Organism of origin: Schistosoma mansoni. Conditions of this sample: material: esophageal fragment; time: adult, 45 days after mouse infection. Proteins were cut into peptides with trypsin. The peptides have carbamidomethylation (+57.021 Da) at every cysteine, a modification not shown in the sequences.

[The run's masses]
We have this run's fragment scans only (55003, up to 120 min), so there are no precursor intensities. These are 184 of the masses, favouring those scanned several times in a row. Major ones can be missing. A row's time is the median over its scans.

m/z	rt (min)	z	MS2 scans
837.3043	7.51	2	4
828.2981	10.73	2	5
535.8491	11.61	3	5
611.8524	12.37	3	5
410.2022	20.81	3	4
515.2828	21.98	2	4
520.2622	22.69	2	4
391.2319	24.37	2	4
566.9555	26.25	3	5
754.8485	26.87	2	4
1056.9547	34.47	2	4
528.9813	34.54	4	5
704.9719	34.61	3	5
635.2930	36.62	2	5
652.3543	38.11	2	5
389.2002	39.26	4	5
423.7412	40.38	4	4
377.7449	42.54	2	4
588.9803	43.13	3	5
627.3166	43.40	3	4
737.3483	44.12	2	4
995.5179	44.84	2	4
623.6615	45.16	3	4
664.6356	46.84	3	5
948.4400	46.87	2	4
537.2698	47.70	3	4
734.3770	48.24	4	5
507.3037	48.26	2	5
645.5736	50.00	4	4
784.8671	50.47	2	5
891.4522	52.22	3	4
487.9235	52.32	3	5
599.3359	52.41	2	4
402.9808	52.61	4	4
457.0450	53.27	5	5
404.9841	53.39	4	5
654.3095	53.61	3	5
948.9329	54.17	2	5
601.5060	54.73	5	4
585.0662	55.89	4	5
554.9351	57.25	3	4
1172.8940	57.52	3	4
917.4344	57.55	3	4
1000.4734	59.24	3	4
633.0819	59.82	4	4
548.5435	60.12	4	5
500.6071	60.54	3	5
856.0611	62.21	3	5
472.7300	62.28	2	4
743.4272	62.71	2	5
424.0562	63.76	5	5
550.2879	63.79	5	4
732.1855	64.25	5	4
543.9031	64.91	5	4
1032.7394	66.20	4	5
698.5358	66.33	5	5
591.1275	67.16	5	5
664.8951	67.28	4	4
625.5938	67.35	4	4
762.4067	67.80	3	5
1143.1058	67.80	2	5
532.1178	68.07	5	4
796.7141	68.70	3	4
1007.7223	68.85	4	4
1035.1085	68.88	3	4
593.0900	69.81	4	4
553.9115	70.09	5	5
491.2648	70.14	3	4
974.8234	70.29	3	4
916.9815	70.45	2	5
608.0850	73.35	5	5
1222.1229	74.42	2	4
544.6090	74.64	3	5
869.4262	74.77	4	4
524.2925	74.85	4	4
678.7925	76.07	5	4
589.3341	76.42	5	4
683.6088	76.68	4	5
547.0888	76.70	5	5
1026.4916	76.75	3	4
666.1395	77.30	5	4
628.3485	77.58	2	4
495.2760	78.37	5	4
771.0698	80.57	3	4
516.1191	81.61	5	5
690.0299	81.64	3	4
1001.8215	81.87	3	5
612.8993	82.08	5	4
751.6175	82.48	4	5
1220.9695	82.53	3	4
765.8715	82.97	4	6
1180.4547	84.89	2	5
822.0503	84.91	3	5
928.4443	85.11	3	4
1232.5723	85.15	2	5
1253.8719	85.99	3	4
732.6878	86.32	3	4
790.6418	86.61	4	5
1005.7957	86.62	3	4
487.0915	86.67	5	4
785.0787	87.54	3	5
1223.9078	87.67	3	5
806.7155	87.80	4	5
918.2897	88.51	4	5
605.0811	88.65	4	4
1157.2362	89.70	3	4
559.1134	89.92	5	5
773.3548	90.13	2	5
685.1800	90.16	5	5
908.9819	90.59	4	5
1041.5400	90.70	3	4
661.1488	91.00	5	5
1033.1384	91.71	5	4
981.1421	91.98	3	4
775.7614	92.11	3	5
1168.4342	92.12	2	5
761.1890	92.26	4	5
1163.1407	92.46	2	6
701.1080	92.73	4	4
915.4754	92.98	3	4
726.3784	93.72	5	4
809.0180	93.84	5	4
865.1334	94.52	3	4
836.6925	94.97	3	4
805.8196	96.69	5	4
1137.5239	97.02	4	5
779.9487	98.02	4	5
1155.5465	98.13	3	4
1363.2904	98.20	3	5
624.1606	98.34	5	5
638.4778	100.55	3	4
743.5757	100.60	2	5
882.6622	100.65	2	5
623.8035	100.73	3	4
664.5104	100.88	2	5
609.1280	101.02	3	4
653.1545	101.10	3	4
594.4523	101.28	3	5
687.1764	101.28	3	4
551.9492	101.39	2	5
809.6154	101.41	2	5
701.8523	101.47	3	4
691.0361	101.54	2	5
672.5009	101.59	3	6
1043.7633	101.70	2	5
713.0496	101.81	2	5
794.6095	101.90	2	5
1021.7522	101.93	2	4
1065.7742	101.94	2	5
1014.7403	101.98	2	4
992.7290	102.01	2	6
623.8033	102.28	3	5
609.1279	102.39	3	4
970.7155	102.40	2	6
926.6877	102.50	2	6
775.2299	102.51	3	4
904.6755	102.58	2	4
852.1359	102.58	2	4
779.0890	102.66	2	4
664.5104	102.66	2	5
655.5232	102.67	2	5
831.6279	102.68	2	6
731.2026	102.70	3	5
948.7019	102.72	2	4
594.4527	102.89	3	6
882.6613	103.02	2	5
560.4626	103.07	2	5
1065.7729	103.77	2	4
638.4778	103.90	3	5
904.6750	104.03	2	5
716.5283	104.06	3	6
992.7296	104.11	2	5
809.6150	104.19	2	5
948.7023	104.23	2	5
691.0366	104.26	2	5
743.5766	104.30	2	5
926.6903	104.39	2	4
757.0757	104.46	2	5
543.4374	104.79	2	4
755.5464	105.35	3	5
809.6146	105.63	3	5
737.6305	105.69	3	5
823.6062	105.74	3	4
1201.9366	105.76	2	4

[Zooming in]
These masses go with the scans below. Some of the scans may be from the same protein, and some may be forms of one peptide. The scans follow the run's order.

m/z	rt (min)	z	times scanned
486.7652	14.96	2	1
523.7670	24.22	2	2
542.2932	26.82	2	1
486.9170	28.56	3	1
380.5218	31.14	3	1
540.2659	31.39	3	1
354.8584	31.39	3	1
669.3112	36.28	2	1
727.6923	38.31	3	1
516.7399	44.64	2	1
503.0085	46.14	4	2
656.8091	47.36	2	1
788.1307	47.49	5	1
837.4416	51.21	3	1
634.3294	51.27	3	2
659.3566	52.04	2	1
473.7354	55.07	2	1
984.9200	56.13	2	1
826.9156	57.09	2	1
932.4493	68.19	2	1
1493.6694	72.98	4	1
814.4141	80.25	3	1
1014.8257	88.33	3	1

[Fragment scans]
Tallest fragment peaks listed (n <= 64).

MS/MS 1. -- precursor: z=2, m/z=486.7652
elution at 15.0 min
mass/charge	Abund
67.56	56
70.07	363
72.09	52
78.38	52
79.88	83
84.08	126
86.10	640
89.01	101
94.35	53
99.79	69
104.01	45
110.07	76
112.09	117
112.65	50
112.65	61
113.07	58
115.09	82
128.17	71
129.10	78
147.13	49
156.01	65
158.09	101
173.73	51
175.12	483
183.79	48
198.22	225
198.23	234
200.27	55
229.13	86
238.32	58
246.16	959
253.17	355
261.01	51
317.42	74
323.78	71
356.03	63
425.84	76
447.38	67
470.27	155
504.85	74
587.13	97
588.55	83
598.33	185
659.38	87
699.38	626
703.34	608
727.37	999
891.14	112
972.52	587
Proposed peptide: LRAEQEAR, 99%
Source protein: Putative merlin/moesin/ezrin/radixin (G4VND1)
Peak assignments: y1+ +R (175.12) | y2+ +A (246.16) | y6+ (703.34) | b4+ (470.27) | b5+ +Q (598.33) | b6+ +E (727.37) | y1-NH3+ (158.09) | y2-NH3+ (229.13) | b2-NH3+ (253.17) | a6+ (699.38) | precursor+ (972.52) | immonium L/I (86.10) | immonium R-NH3 (112.09)

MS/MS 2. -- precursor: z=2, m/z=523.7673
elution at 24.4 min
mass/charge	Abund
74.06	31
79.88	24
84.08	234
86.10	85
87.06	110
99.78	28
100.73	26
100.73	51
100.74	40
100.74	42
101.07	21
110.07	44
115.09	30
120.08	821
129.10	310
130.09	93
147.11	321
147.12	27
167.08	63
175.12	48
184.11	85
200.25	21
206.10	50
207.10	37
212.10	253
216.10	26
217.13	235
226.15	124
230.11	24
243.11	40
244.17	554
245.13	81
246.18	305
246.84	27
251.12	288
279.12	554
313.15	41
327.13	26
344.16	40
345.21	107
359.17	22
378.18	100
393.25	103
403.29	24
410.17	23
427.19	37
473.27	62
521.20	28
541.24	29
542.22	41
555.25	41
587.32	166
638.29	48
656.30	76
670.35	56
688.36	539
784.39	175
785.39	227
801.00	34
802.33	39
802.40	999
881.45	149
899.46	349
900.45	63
Proposed peptide: FPNTNQTPK, 99%
Source protein: Putative cytochrome C oxidase polypeptide vib (C4Q820)
Peak assignments: y1+ +K (147.11) | y2+ +P (244.17) | y3+ +T (345.21) | y4+ +Q (473.27) | y5+ +N (587.32) | y6+ +T (688.36) | y7+ +N (802.40) | y8+ +P (899.46) | b2+ +FP (245.13) | b3+ +N (359.17) | y1-H2O+ (129.10) | y1-NH3+ (130.09) | y2-H2O+ (226.15) | y6-H2O+ (670.35) | y7-H2O+ (784.39) | y7-NH3+ (785.39) | y8-H2O+ (881.45) | a2+ (217.13) | int PN-CO (184.11) | int PN (212.10) | int NT (216.10) | int QT (230.11) | int NQ (243.11) | int PNT (313.15) | int TNQ (344.16) | int PNTN (427.19) | int PNTNQ (555.25) | int PNTNQT (656.30) | immonium T (74.06) | immonium K-NH3 (84.08) | immonium N (87.06) | immonium Q (101.07) | immonium F (120.08)

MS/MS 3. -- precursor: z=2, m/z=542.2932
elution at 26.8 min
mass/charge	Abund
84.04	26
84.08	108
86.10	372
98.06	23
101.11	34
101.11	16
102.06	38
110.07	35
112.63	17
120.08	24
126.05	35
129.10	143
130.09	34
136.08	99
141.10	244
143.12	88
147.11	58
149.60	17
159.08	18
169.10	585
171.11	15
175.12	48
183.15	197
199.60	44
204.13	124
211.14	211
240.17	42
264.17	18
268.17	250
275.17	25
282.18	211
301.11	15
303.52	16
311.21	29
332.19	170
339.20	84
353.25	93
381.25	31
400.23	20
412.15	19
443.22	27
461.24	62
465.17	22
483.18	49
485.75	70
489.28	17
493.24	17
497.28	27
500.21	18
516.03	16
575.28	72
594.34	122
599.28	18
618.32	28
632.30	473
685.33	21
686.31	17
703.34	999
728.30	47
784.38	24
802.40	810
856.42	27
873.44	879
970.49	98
Proposed peptide: LPAVAGNEGAGK, 99%
Source protein: Enoyl-[acyl-carrier-protein] reductase, mitochondrial (G4VEY4)
Peak assignments: y1+ +K (147.11) | y2+ +G (204.13) | y3+ +A (275.17) | y4+ +G (332.19) | y5+ +E (461.24) | y6+ +N (575.28) | y7+ +G (632.30) | y8+ +A (703.34) | y9+ +V (802.40) | y10+ +A (873.44) | y11+ +P (970.49) | y11++ (485.75) | b2+ +LP (211.14) | b3+ +A (282.18) | b4+ +V (381.25) | y1-H2O+ (129.10) | y1-NH3+ (130.09) | y5-H2O+ (443.22) | y8-H2O+ (685.33) | y8-NH3+ (686.31) | y10-NH3+ (856.42) | b3-H2O+ (264.17) | a2+ (183.15) | a4+ (353.25) | int PA-CO (141.10) | int AV-CO (143.12) | int PA (169.10) | int AV (171.11) | int PAV (268.17) | int GNE (301.11) | int PAVA (339.20) | immonium E-H2O (84.04) | immonium K-NH3 (84.08) | immonium L/I (86.10) | immonium K (101.11) | immonium E (102.06)

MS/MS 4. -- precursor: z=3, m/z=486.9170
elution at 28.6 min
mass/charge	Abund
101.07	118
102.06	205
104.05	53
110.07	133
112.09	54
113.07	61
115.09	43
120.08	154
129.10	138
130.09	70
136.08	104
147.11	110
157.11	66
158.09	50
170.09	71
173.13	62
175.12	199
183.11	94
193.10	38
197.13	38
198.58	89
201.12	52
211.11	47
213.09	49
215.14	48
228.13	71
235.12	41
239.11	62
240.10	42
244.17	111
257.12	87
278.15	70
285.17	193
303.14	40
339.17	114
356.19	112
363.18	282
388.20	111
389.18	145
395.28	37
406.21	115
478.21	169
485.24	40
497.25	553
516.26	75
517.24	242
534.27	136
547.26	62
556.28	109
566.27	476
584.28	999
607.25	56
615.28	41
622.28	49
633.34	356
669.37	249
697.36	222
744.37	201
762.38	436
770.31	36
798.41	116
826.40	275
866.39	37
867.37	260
Proposed peptide: RQPDSIEVQQMK, 99%
Source protein: Putative merlin/moesin/ezrin/radixin (G4VND1)
Peak assignments: y1+ +K (147.11) | y2+ +M (278.15) | y3+ +Q (406.21) | y4+ +Q (534.27) | y5+ +V (633.34) | y6+ +E (762.38) | b2+ +RQ (285.17) | b4+ +PD (497.25) | b5+ +S (584.28) | b6+ +I (697.36) | b7+ +E (826.40) | y1-H2O+ (129.10) | y1-NH3+ (130.09) | y3-H2O+ (388.20) | y3-NH3+ (389.18) | y4-H2O+ (516.26) | y4-NH3+ (517.24) | y6-H2O+ (744.37) | b5-H2O+ (566.27) | a5+ (556.28) | a6+ (669.37) | a7+ (798.41) | int SI-CO (173.13) | int SI-H2O (183.11) | int SI (201.12) | int PD (213.09) | int VQ (228.13) | int QQ (257.12) | int VQQ (356.19) | int EVQQ (485.24) | immonium Q (101.07) | immonium E (102.06) | immonium M (104.05) | immonium R-NH3 (112.09)

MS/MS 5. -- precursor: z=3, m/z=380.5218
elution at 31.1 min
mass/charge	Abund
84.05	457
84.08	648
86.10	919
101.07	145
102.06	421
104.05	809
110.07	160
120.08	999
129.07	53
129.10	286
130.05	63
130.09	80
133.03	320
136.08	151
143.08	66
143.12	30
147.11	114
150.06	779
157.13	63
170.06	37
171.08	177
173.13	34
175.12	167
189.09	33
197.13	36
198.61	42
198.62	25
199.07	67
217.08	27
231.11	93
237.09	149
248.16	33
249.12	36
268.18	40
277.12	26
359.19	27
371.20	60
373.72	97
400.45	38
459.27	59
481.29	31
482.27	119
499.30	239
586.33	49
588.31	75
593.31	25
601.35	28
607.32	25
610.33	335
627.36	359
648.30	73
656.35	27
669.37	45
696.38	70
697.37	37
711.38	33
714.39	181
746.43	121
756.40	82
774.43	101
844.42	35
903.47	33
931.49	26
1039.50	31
Proposed peptide: KRVDQFESM, 99%
Source protein: Putative merlin/moesin/ezrin/radixin (G4VND1)
Peak assignments: y1+ +M (150.06) | y2+ +S (237.09) | b4+ (499.30) | b5+ +Q (627.36) | b6+ +F (774.43) | b7+ +E (903.47) | b2-NH3+ (268.18) | b4-H2O+ (481.29) | b4-NH3+ (482.27) | b5-NH3+ (610.33) | a6+ (746.43) | int ES-CO (189.09) | int ES-H2O (199.07) | int ES (217.08) | int FE-CO (249.12) | int FE (277.12) | int RVD (371.20) | immonium E-H2O (84.05) | immonium K-NH3 (84.08) | immonium Q (101.07) | immonium E (102.06) | immonium M (104.05) | immonium F (120.08)

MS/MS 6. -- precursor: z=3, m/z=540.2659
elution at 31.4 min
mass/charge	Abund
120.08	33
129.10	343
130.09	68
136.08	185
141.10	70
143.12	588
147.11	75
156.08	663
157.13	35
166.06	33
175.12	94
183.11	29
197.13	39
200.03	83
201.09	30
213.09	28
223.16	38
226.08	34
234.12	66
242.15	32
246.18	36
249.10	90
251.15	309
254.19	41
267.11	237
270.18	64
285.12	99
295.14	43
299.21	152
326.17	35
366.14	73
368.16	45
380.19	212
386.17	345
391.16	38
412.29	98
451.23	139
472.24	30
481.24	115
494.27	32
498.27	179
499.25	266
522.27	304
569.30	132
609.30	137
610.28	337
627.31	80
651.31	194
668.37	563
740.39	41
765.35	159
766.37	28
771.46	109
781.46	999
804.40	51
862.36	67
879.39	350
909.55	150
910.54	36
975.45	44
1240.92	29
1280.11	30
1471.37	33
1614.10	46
Proposed peptide: no reliable match

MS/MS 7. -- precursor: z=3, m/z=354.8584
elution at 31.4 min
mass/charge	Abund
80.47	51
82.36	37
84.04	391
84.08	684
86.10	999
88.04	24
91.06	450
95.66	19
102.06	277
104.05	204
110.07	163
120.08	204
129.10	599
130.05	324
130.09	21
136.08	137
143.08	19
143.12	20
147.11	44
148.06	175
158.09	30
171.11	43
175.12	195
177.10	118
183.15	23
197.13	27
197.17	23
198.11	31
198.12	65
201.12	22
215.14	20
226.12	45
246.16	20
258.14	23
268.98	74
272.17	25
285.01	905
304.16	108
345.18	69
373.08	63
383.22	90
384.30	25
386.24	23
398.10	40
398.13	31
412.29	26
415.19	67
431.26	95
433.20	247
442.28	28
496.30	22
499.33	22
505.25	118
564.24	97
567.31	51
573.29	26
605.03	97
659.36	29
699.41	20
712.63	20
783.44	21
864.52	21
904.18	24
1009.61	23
Proposed peptide: KLGLSMEER, 99%
Source protein: Putative merlin/moesin/ezrin/radixin (G4VND1)
Peak assignments: y1+ +R (175.12) | y2+ +E (304.16) | y3+ +E (433.20) | y4+ +M (564.24) | b4+ (412.29) | b5+ +S (499.33) | y1-NH3+ (158.09) | y3-H2O+ (415.19) | a4+ (384.30) | int GLS (258.14) | immonium E-H2O (84.04) | immonium K-NH3 (84.08) | immonium L/I (86.10) | immonium E (102.06) | immonium M (104.05)

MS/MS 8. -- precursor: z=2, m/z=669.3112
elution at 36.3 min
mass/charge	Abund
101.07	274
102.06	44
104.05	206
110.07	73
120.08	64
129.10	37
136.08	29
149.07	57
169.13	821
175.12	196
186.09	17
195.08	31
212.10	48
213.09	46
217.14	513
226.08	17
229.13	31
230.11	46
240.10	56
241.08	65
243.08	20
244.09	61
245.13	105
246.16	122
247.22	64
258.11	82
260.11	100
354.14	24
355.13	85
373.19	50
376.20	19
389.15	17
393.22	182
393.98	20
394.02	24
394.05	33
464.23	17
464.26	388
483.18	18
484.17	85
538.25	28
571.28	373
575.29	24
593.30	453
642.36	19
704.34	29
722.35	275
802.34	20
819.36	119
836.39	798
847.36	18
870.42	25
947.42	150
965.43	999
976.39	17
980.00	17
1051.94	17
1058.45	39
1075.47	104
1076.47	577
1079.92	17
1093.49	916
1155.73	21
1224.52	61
Proposed peptide: LMQENEEAFAR, 99%
Source protein: Putative merlin/moesin/ezrin/radixin (G4VND1)
Peak assignments: y1+ +R (175.12) | y2+ +A (246.16) | y3+ +F (393.22) | y4+ +A (464.26) | y5+ +E (593.30) | y6+ +E (722.35) | y7+ +N (836.39) | y8+ +E (965.43) | y9+ +Q (1093.49) | y10+ +M (1224.52) | b2+ +LM (245.13) | b3+ +Q (373.19) | y2-NH3+ (229.13) | y3-NH3+ (376.20) | y5-H2O+ (575.29) | y6-H2O+ (704.34) | y7-NH3+ (819.36) | y8-H2O+ (947.42) | y9-H2O+ (1075.47) | y9-NH3+ (1076.47) | y9-H2O++ (538.25) | a2+ (217.14) | int EN-H2O (226.08) | int QE-CO (230.11) | int QE-H2O (240.10) | int EN (244.09) | int QE (258.11) | int MQ (260.11) | int MQE (389.15) | immonium Q (101.07) | immonium E (102.06) | immonium M (104.05) | immonium F (120.08)

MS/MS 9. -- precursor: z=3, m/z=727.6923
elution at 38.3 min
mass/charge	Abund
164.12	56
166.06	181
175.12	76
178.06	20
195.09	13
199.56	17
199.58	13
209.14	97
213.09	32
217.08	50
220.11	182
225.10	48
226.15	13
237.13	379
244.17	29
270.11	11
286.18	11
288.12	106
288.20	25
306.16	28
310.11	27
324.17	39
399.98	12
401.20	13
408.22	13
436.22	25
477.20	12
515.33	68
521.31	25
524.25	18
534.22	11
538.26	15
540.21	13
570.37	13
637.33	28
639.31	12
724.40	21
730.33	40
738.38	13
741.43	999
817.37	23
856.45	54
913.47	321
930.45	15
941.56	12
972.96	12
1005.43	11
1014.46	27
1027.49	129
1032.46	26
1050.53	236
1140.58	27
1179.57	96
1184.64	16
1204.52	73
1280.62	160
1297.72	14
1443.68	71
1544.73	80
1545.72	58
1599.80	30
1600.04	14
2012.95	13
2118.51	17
Proposed peptide: VHSEAITYTEHGDPEQVLR, 99%
Source protein: Enoyl-[acyl-carrier-protein] reductase, mitochondrial (G4VEY4)
Peak assignments: y1+ +R (175.12) | y2+ +L (288.20) | y4+ +QV (515.33) | y6+ +PE (741.43) | y7+ +D (856.45) | y8+ +G (913.47) | y9+ +H (1050.53) | y10+ +E (1179.57) | y11+ +T (1280.62) | y12+ +Y (1443.68) | y13+ +T (1544.73) | y17++ (972.96) | b2+ +VH (237.13) | b3+ +S (324.17) | b5+ +EA (524.25) | b6+ +I (637.33) | b7+ +T (738.38) | y6-NH3+ (724.40) | b3-H2O+ (306.16) | a2+ (209.14) | int HG (195.09) | int DP (213.09) | int SE (217.08) | int HS (225.10) | int GDP (270.11) | int AIT (286.18) | int SEA (288.12) | int HGD (310.11) | int SEAI (401.20)

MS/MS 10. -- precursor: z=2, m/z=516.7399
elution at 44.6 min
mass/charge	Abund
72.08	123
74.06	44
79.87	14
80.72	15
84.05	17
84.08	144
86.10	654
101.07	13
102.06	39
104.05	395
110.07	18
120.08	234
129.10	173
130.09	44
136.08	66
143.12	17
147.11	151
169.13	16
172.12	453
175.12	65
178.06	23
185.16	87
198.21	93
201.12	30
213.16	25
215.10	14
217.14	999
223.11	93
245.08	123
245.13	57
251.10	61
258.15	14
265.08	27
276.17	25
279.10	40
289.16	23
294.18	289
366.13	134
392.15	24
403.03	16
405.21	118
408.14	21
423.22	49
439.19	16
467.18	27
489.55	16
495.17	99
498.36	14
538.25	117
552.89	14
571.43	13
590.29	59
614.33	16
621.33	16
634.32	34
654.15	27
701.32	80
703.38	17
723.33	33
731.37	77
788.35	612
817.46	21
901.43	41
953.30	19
Proposed peptide: MISYDEFK, 99%
Source protein: Putative cytochrome C oxidase polypeptide vib (C4Q820)
Peak assignments: y1+ +K (147.11) | y2+ +F (294.18) | y3+ +E (423.22) | y4+ +D (538.25) | y5+ +Y (701.32) | y6+ +S (788.35) | y7+ +I (901.43) | b2+ +MI (245.13) | y1-H2O+ (129.10) | y1-NH3+ (130.09) | y2-H2O+ (276.17) | y3-H2O+ (405.21) | a2+ (217.14) | int IS (201.12) | int SY-CO (223.11) | int DE (245.08) | int SY (251.10) | int YD (279.10) | int SYD (366.13) | int DEF (392.15) | int YDE (408.14) | int SYDE (495.17) | immonium E-H2O (84.05) | immonium K-NH3 (84.08) | immonium L/I (86.10) | immonium E (102.06) | immonium M (104.05) | immonium F (120.08) | immonium Y (136.08)

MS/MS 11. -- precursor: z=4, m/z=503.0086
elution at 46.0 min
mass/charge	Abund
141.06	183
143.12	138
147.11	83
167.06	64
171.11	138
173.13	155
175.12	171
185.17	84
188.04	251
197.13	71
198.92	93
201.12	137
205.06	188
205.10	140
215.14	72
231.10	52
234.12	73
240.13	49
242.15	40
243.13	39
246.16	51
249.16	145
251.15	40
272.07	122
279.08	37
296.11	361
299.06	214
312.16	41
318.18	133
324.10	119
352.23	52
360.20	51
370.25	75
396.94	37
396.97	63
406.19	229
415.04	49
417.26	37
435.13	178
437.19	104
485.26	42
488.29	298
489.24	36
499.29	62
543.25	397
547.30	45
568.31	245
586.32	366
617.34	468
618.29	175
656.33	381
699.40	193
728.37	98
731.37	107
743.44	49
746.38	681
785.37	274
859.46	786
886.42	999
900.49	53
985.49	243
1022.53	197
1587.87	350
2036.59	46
Proposed peptide: KQLESLQCYLEEANRK, 99%
Source protein: Putative merlin/moesin/ezrin/radixin (G4VND1)
Peak assignments: y1+ +K (147.11) | y3+ +NR (417.26) | y4+ +A (488.29) | y5+ +E (617.34) | y6+ +E (746.38) | y7+ +L (859.46) | y8+ +Y (1022.53) | b3+ +KQL (370.25) | b4+ +E (499.29) | b5+ +S (586.32) | b6+ +L (699.40) | y6-H2O+ (728.37) | b2-NH3+ (240.13) | b3-H2O+ (352.23) | b5-H2O+ (568.31) | int CYL (437.19)
Further peaks fit a co-eluting peptide: GM(ox)FGLVTELHCAR [z=3] - y1+ (175.12) | b2+ (205.06) | y2+ (246.16) | y3+ (406.19) | y4+ (543.25) | y5+ (656.33) | y6+ (785.37) | y7+ (886.42) | y8+ (985.49)

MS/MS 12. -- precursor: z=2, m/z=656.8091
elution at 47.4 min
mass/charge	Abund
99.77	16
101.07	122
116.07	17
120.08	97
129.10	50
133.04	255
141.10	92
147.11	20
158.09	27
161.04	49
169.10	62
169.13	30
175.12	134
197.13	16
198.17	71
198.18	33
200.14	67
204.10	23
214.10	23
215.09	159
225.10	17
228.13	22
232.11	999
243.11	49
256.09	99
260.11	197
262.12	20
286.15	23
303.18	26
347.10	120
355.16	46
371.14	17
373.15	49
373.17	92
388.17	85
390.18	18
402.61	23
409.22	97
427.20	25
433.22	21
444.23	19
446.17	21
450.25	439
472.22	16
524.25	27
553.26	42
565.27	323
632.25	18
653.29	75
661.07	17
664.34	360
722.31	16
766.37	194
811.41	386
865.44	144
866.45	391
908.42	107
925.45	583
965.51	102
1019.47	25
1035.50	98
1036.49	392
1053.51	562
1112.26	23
Proposed peptide: CVQNFVDFQR, 99%
Source protein: Putative cytochrome C oxidase polypeptide vib (C4Q820)
Peak assignments: y1+ +R (175.12) | y2+ +Q (303.18) | y3+ +F (450.25) | y4+ +D (565.27) | y5+ +V (664.34) | y6+ +F (811.41) | y7+ +N (925.45) | y8+ +Q (1053.51) | b2+ +CV (260.11) | b3+ +Q (388.17) | y1-NH3+ (158.09) | y2-NH3+ (286.15) | y3-NH3+ (433.22) | y7-NH3+ (908.42) | y8-H2O+ (1035.50) | y8-NH3+ (1036.49) | b3-NH3+ (371.14) | b5-NH3+ (632.25) | a1+ (133.04) | a2+ (232.11) | int VQ-CO (200.14) | int VQ (228.13) | int QN (243.11) | int NF (262.12) | int QNF (390.18) | immonium Q (101.07) | immonium F (120.08)

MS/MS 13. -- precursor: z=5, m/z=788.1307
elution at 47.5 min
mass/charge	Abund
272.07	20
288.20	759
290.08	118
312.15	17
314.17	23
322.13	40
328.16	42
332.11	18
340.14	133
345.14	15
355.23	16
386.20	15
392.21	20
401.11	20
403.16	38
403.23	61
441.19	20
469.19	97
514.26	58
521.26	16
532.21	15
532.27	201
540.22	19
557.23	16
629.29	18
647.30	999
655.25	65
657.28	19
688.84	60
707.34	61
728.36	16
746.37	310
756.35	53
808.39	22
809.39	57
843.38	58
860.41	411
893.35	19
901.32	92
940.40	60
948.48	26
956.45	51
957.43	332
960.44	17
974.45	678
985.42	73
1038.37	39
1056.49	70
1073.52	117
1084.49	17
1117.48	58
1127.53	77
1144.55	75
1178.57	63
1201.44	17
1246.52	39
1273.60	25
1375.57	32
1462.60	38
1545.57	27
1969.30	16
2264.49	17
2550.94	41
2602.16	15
Proposed peptide: AMHEADMDHYSEQKQESDECELEAVNNVDEDLR, 99%
Source protein: Putative merlin/moesin/ezrin/radixin (G4VND1)
Peak assignments: y2+ +LR (288.20) | y3+ +D (403.23) | y4+ +E (532.27) | y5+ +D (647.30) | y6+ +V (746.37) | y7+ +N (860.41) | y8+ +N (974.45) | y9+ +V (1073.52) | y10+ +A (1144.55) | y11+ +E (1273.60) | b3+ +AMH (340.14) | b4+ +E (469.19) | b5+ +A (540.22) | b6+ +D (655.25) | b8+ +MD (901.32) | b9+ +H (1038.37) | b10+ +Y (1201.44) | b13+ +SEQ (1545.57) | b21+ (2550.94) | y3-NH3+ (386.20) | y4-H2O+ (514.26) | y5-H2O+ (629.29) | y6-H2O+ (728.36) | y7-NH3+ (843.38) | y8-H2O+ (956.45) | y8-NH3+ (957.43) | y9-NH3+ (1056.49) | y10-NH3+ (1127.53) | b3-H2O+ (322.13) | a4+ (441.19) | int EC-H2O (272.07) | int EC (290.08) | int LEA (314.17) | int VNN (328.16) | int ESD (332.11) | int SEQ (345.14) | int CEL (403.16) | int ECEL (532.21)

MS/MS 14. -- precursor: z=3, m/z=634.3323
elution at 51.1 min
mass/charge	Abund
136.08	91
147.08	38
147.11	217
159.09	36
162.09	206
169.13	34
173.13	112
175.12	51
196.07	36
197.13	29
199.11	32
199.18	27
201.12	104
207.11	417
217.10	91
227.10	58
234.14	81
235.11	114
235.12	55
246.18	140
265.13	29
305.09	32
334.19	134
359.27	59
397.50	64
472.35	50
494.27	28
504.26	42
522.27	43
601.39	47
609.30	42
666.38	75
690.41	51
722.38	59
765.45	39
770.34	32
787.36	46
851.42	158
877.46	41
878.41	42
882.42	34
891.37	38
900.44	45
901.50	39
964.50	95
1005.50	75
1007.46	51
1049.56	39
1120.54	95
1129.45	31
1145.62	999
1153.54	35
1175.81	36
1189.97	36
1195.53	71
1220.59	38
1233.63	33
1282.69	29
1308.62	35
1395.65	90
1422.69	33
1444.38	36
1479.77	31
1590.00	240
Proposed peptide: FSSTPVHPFANDEILVK, 99%
Source protein: Enoyl-[acyl-carrier-protein] reductase, mitochondrial (G4VEY4)
Peak assignments: y1+ +K (147.11) | y2+ +V (246.18) | y3+ +L (359.27) | y4+ +I (472.35) | y5+ +E (601.39) | y8+ +AND (901.50) | y10+ +PF (1145.62) | y11+ +H (1282.69) | y16++ (877.46) | b2+ +FS (235.11) | b2-H2O+ (217.10) | a2+ (207.11) | int PV-CO (169.13) | int PV (197.13) | int TP (199.11) | int HP (235.12) | int PVH (334.19)

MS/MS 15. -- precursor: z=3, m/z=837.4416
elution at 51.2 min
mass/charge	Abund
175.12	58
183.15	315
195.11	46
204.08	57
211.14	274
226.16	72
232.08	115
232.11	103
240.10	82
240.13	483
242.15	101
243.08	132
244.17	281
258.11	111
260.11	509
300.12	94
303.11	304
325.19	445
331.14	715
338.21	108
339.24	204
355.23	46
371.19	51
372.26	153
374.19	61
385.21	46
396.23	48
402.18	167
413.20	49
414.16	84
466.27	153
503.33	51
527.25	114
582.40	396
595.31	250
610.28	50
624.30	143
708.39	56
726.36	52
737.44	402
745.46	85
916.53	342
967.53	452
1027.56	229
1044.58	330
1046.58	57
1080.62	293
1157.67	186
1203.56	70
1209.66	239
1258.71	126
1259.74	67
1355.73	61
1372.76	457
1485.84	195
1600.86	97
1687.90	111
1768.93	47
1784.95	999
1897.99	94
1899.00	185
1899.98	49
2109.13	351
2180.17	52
Proposed peptide: VCAAPINPSDINTIQGNYPIKPK, 99%
Source protein: Enoyl-[acyl-carrier-protein] reductase, mitochondrial (G4VEY4)
Peak assignments: y2+ +PK (244.17) | y3+ +K (372.26) | y5+ +PI (582.40) | y6+ +Y (745.46) | y8+ +GN (916.53) | y9+ +Q (1044.58) | y10+ +I (1157.67) | y11+ +T (1258.71) | y12+ +N (1372.76) | y13+ +I (1485.84) | y14+ +D (1600.86) | y15+ +S (1687.90) | y16+ +P (1784.95) | y17+ +N (1899.00) | y19+ +PI (2109.13) | y20+ +A (2180.17) | b2+ +VC (260.11) | b3+ +A (331.14) | b4+ +A (402.18) | b7+ +PIN (726.36) | y2-H2O+ (226.16) | y3-NH3+ (355.23) | y9-NH3+ (1027.56) | y12-NH3+ (1355.73) | a2+ (232.11) | a4+ (374.19) | int PI-CO (183.15) | int CA-CO (204.08) | int PI (211.14) | int CA (232.08) | int AAP (240.13) | int IQ (242.15) | int PSD (300.12) | int CAA (303.11) | int PIN (325.19) | int PIK (339.24) | int APIN (396.23) | int PSDI (413.20) | int NPSD (414.16) | int PSDIN (527.25) | int PINPSD (624.30)

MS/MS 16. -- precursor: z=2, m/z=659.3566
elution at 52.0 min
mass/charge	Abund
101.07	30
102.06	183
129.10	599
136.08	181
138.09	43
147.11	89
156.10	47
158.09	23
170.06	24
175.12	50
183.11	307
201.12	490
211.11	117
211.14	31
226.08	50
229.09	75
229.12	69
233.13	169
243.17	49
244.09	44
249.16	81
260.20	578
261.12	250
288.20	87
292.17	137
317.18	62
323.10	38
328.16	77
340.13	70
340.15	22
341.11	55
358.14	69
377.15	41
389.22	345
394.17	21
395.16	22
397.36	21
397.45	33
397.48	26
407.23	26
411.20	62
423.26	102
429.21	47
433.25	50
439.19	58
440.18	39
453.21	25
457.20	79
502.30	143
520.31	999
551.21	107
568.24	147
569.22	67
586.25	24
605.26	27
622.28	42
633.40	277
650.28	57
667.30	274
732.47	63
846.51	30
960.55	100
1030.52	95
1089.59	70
Proposed peptide: EVENNVLPYKI, 99%
Source protein: Putative cytochrome C oxidase polypeptide vib (C4Q820)
Peak assignments: y2+ +KI (260.20) | y3+ +Y (423.26) | y4+ +P (520.31) | y5+ +L (633.40) | y6+ +V (732.47) | y7+ +N (846.51) | y8+ +N (960.55) | y9+ +E (1089.59) | b2+ +EV (229.12) | b5+ +ENN (586.25) | y2-NH3+ (243.17) | y4-H2O+ (502.30) | b2-H2O+ (211.11) | b3-H2O+ (340.15) | b5-H2O+ (568.24) | b5-NH3+ (569.22) | b6-H2O+ (667.30) | a1+ (102.06) | a2+ (201.12) | int LP (211.14) | int EN-H2O (226.08) | int NN (229.09) | int PY-CO (233.13) | int EN (244.09) | int PY (261.12) | int YK (292.17) | int NNV (328.16) | int ENN-H2O (340.13) | int ENN (358.14) | int PYK (389.22) | int VENN (457.20) | immonium Y (136.08)

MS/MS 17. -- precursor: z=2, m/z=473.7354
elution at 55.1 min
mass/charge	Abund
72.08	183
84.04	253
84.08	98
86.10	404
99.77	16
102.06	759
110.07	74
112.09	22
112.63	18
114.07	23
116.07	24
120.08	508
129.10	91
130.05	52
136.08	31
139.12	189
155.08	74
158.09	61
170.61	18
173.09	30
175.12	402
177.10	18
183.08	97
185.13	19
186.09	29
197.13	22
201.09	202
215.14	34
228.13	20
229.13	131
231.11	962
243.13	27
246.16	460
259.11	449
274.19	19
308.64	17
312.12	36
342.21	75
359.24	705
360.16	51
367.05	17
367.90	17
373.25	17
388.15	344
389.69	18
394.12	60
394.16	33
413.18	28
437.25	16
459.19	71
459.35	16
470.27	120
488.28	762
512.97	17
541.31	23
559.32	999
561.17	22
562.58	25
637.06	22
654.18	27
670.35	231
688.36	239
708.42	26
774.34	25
Proposed peptide: (pyro)-QFEAELAR, 99%
Source protein: Putative merlin/moesin/ezrin/radixin (G4VND1)
Peak assignments: y1+ +R (175.12) | y2+ +A (246.16) | y3+ +L (359.24) | y4+ +E (488.28) | y5+ +A (559.32) | y6+ +E (688.36) | b2+ +(pyro)-QF (259.11) | b3+ +E (388.15) | b4+ +A (459.19) | y1-NH3+ (158.09) | y2-NH3+ (229.13) | y3-NH3+ (342.21) | y4-H2O+ (470.27) | y5-H2O+ (541.31) | y6-H2O+ (670.35) | a1+ (84.04) | a2+ (231.11) | a3+ (360.16) | int EA-CO (173.09) | int EA-H2O (183.08) | int LA (185.13) | int EA (201.09) | int EL-CO (215.14) | int EL (243.13) | immonium L/I (86.10) | immonium E (102.06) | immonium R-NH3 (112.09) | immonium F (120.08)

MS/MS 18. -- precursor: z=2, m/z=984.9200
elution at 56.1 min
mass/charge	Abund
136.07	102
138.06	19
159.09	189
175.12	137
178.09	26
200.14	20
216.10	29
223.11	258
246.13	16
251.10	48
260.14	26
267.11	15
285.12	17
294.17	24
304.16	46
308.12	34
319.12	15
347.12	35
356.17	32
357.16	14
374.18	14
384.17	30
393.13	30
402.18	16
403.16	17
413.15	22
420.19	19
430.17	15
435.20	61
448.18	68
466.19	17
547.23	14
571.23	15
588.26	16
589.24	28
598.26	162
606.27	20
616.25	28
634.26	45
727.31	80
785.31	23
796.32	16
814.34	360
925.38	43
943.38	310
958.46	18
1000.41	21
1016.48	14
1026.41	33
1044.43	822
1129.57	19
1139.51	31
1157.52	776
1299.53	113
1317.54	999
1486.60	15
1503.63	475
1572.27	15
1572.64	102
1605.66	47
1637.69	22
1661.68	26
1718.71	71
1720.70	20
Proposed peptide: SYGGTWCLTESEYMER, 90%
Source protein: Enoyl-[acyl-carrier-protein] reductase, mitochondrial (G4VEY4)
Peak assignments: y1+ +R (175.12) | y2+ +E (304.16) | y3+ +M (435.20) | y4+ +Y (598.26) | y5+ +E (727.31) | y6+ +S (814.34) | y7+ +E (943.38) | y8+ +T (1044.43) | y9+ +L (1157.52) | y10+ +C (1317.54) | y11+ +W (1503.63) | y13+ +GT (1661.68) | y14+ +G (1718.71) | b2+ +SY (251.10) | b3+ +G (308.12) | b5+ +GT (466.19) | y6-H2O+ (796.32) | y9-H2O+ (1139.51) | y10-H2O+ (1299.53) | y11-NH3+ (1486.60) | b5-H2O+ (448.18) | b6-H2O+ (634.26) | a2+ (223.11) | int GGT (216.10) | int WC-CO (319.12) | int WC (347.12) | int GGTW (402.18) | immonium Y (136.07) | immonium W (159.09)

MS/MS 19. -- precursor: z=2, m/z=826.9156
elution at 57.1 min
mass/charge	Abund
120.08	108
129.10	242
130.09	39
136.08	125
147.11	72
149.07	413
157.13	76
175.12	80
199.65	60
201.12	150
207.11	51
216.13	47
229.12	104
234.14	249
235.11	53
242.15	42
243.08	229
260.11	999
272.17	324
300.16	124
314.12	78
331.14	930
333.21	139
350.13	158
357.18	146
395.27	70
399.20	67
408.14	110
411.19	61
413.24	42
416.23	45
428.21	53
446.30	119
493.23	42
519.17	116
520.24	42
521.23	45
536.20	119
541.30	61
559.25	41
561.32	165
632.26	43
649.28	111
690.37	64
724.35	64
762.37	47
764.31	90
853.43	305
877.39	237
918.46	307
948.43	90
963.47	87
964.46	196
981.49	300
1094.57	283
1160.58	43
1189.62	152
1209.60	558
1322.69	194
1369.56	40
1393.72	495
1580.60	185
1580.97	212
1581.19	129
Proposed peptide: MQAIDIQYEDIVSK, 99%
Source protein: Putative merlin/moesin/ezrin/radixin (G4VND1)
Peak assignments: y1+ +K (147.11) | y2+ +S (234.14) | y3+ +V (333.21) | y4+ +I (446.30) | y5+ +D (561.32) | y6+ +E (690.37) | y7+ +Y (853.43) | y8+ +Q (981.49) | y9+ +I (1094.57) | y10+ +D (1209.60) | y11+ +I (1322.69) | y12+ +A (1393.72) | b2+ +MQ (260.11) | b3+ +A (331.14) | b5+ +ID (559.25) | y1-H2O+ (129.10) | y1-NH3+ (130.09) | y2-H2O+ (216.13) | y8-NH3+ (964.46) | b2-NH3+ (243.08) | b3-NH3+ (314.12) | int ID-CO (201.12) | int ID (229.12) | int IQ (242.15) | int AID (300.16) | int DIQ (357.18) | int YED (408.14) | int AIDI (413.24) | int QAID (428.21) | int DIQY (520.24) | int YEDI (521.23) | int QYED (536.20) | immonium Y (136.08)

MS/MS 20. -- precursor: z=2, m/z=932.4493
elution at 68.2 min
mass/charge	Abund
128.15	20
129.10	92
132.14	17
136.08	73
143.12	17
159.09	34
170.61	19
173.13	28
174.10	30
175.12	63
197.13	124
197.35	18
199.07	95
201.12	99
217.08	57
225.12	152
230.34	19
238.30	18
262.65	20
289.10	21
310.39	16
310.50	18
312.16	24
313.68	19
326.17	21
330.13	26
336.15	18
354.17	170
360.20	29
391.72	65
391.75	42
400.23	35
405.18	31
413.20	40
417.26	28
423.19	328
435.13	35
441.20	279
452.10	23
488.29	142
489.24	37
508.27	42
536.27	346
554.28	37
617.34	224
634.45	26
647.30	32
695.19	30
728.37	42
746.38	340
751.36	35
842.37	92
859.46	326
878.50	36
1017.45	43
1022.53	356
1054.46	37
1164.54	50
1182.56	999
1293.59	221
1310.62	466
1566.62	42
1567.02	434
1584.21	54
Compared with scan 11, the neutral mass is about 145.12 Da lighter. Shared peaks include that scan's y3+, y4+, y5+, y6+, y7+ and y8+. Moved by the same mass: scan 11's b3+ to 225.12 (b2+ here), b4+ to 354.17 (b3+ here), b5+ to 441.20 (b4+ here), b6+ to 554.28 (b5+ here).
Proposed peptide: (pyro)-QLESLQCYLEEANRK, 99%
Source protein: Putative merlin/moesin/ezrin/radixin (G4VND1)
Peak assignments: y3+ +NRK (417.26) | y4+ +A (488.29) | y5+ +E (617.34) | y6+ +E (746.38) | y7+ +L (859.46) | y8+ +Y (1022.53) | y9+ +C (1182.56) | y10+ +Q (1310.62) | b2+ +(pyro)-QL (225.12) | b3+ +E (354.17) | b4+ +S (441.20) | b5+ +L (554.28) | b7+ +QC (842.37) | y1-H2O+ (129.10) | y3-NH3+ (400.23) | y6-H2O+ (728.37) | y9-H2O+ (1164.54) | y10-NH3+ (1293.59) | y10-NH3++ (647.30) | b3-H2O+ (336.15) | b4-H2O+ (423.19) | b5-H2O+ (536.27) | a2+ (197.13) | a3+ (326.17) | a4+ (413.20) | int SL-CO (173.13) | int ES-H2O (199.07) | int SL (201.12) | int ES (217.08) | int QC (289.10) | int EEA (330.13) | immonium Y (136.08)

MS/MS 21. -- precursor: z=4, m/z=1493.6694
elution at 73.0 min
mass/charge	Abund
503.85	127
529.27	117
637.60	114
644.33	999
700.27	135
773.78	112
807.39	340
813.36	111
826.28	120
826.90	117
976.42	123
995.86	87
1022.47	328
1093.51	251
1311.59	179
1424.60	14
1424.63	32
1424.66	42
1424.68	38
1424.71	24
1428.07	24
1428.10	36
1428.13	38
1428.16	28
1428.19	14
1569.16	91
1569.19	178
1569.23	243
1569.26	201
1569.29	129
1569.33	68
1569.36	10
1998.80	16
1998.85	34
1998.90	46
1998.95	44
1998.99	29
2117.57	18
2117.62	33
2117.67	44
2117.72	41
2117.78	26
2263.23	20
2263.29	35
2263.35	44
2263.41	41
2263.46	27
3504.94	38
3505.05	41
Proposed peptide: unassigned

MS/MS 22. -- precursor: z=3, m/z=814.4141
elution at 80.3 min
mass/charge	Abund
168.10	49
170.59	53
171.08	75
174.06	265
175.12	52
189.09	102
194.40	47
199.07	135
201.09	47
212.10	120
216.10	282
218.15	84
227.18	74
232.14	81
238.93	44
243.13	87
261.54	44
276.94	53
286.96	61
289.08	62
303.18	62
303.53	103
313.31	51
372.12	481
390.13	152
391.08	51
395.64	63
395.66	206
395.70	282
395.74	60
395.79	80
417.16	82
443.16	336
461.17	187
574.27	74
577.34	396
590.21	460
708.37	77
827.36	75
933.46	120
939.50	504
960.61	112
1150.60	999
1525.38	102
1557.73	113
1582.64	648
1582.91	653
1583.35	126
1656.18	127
Proposed peptide: (ac)-MDTAEILLSQFPNPQHPYVAK, 90%
Source protein: Putative dachshund homolog (G4VDY8)
Peak assignments: y2+ +AK (218.15) | y5+ +PYV (577.34) | y8+ +PQH (939.50) | y10+ +PN (1150.60) | b1+ +(ac)-M (174.06) | b2+ +D (289.08) | b3+ +T (390.13) | b4+ +A (461.17) | b5+ +E (590.21) | b3-H2O+ (372.12) | b4-H2O+ (443.16) | int AE (201.09) | int PN (212.10) | int SQ (216.10) | int IL (227.18) | int EI (243.13) | int DTAE (417.16) | int PNPQH (574.27)

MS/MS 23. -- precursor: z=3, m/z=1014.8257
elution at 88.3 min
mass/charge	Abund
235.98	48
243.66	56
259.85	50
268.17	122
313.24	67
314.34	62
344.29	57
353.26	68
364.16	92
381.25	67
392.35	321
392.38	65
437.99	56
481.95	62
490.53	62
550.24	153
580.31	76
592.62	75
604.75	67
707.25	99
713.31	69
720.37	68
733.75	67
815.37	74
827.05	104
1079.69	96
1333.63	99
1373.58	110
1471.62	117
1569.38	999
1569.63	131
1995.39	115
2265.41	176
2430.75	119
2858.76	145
Proposed peptide: NVDGFSIGDTVIPLGLASGTWQTYWCGK, 60%
Source protein: Enoyl-[acyl-carrier-protein] reductase, mitochondrial (G4VEY4), if the peptide is right
Peak assignments: y3+ +CGK (364.16) | y4+ +W (550.24) | y5+ +Y (713.31) | y11+ (1373.58)

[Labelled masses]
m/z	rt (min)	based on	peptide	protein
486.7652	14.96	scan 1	LRAEQEAR	Putative merlin/moesin/ezrin/radixin (G4VND1)
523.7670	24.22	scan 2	FPNTNQTPK	Putative cytochrome C oxidase polypeptide vib (C4Q820)
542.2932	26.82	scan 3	LPAVAGNEGAGK	Enoyl-[acyl-carrier-protein] reductase, mitochondrial (G4VEY4)
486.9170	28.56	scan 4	RQPDSIEVQQMK	Putative merlin/moesin/ezrin/radixin (G4VND1)
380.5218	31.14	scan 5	KRVDQFESM	Putative merlin/moesin/ezrin/radixin (G4VND1)
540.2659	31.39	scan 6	unknown	-
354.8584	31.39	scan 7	KLGLSMEER	Putative merlin/moesin/ezrin/radixin (G4VND1)
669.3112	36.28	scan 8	LMQENEEAFAR	Putative merlin/moesin/ezrin/radixin (G4VND1)
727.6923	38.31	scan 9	VHSEAITYTEHGDPEQVLR	Enoyl-[acyl-carrier-protein] reductase, mitochondrial (G4VEY4)
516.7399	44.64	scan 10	MISYDEFK	Putative cytochrome C oxidase polypeptide vib (C4Q820)
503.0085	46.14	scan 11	KQLESLQCYLEEANRK	Putative merlin/moesin/ezrin/radixin (G4VND1)
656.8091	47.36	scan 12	CVQNFVDFQR	Putative cytochrome C oxidase polypeptide vib (C4Q820)
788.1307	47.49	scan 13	AMHEADMDHYSEQKQESDECELEAVNNVDEDLR	Putative merlin/moesin/ezrin/radixin (G4VND1)
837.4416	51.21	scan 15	VCAAPINPSDINTIQGNYPIKPK	Enoyl-[acyl-carrier-protein] reductase, mitochondrial (G4VEY4)
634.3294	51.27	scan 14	FSSTPVHPFANDEILVK	Enoyl-[acyl-carrier-protein] reductase, mitochondrial (G4VEY4)
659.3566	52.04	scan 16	EVENNVLPYKI	Putative cytochrome C oxidase polypeptide vib (C4Q820)
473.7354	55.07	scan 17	(pyro)-QFEAELAR	Putative merlin/moesin/ezrin/radixin (G4VND1)
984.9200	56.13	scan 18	SYGGTWCLTESEYMER	Enoyl-[acyl-carrier-protein] reductase, mitochondrial (G4VEY4)
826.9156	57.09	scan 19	MQAIDIQYEDIVSK	Putative merlin/moesin/ezrin/radixin (G4VND1)
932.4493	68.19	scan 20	(pyro)-QLESLQCYLEEANRK	Putative merlin/moesin/ezrin/radixin (G4VND1)
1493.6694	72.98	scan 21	unknown	-
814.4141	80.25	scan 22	(ac)-MDTAEILLSQFPNPQHPYVAK	Putative dachshund homolog (G4VDY8)
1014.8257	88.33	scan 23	NVDGFSIGDTVIPLGLASGTWQTYWCGK (uncertain)	Enoyl-[acyl-carrier-protein] reductase, mitochondrial (G4VEY4), if the peptide is right

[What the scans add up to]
- Scans 1, 4, 5, 7, 8, 11, 13, 17, 19 and 20: 10 peptides of Putative merlin/moesin/ezrin/radixin (G4VND1). These scans cover residues 294-305, 322-329, 342-352, 379-402, 432-439, 442-474, 504-517 and 535-543 of its 543 residues.
- Scans 2, 10, 12 and 16: 4 peptides of Putative cytochrome C oxidase polypeptide vib (C4Q820). These scans cover residues 1-8, 32-50 and 84-94 of its 94 residues.
- Scans 3, 9, 14, 15 and 18: 5 peptides of Enoyl-[acyl-carrier-protein] reductase, mitochondrial (G4VEY4). These scans cover residues 20-90 and 212-227 of its 356 residues. Scan 23 may belong here too.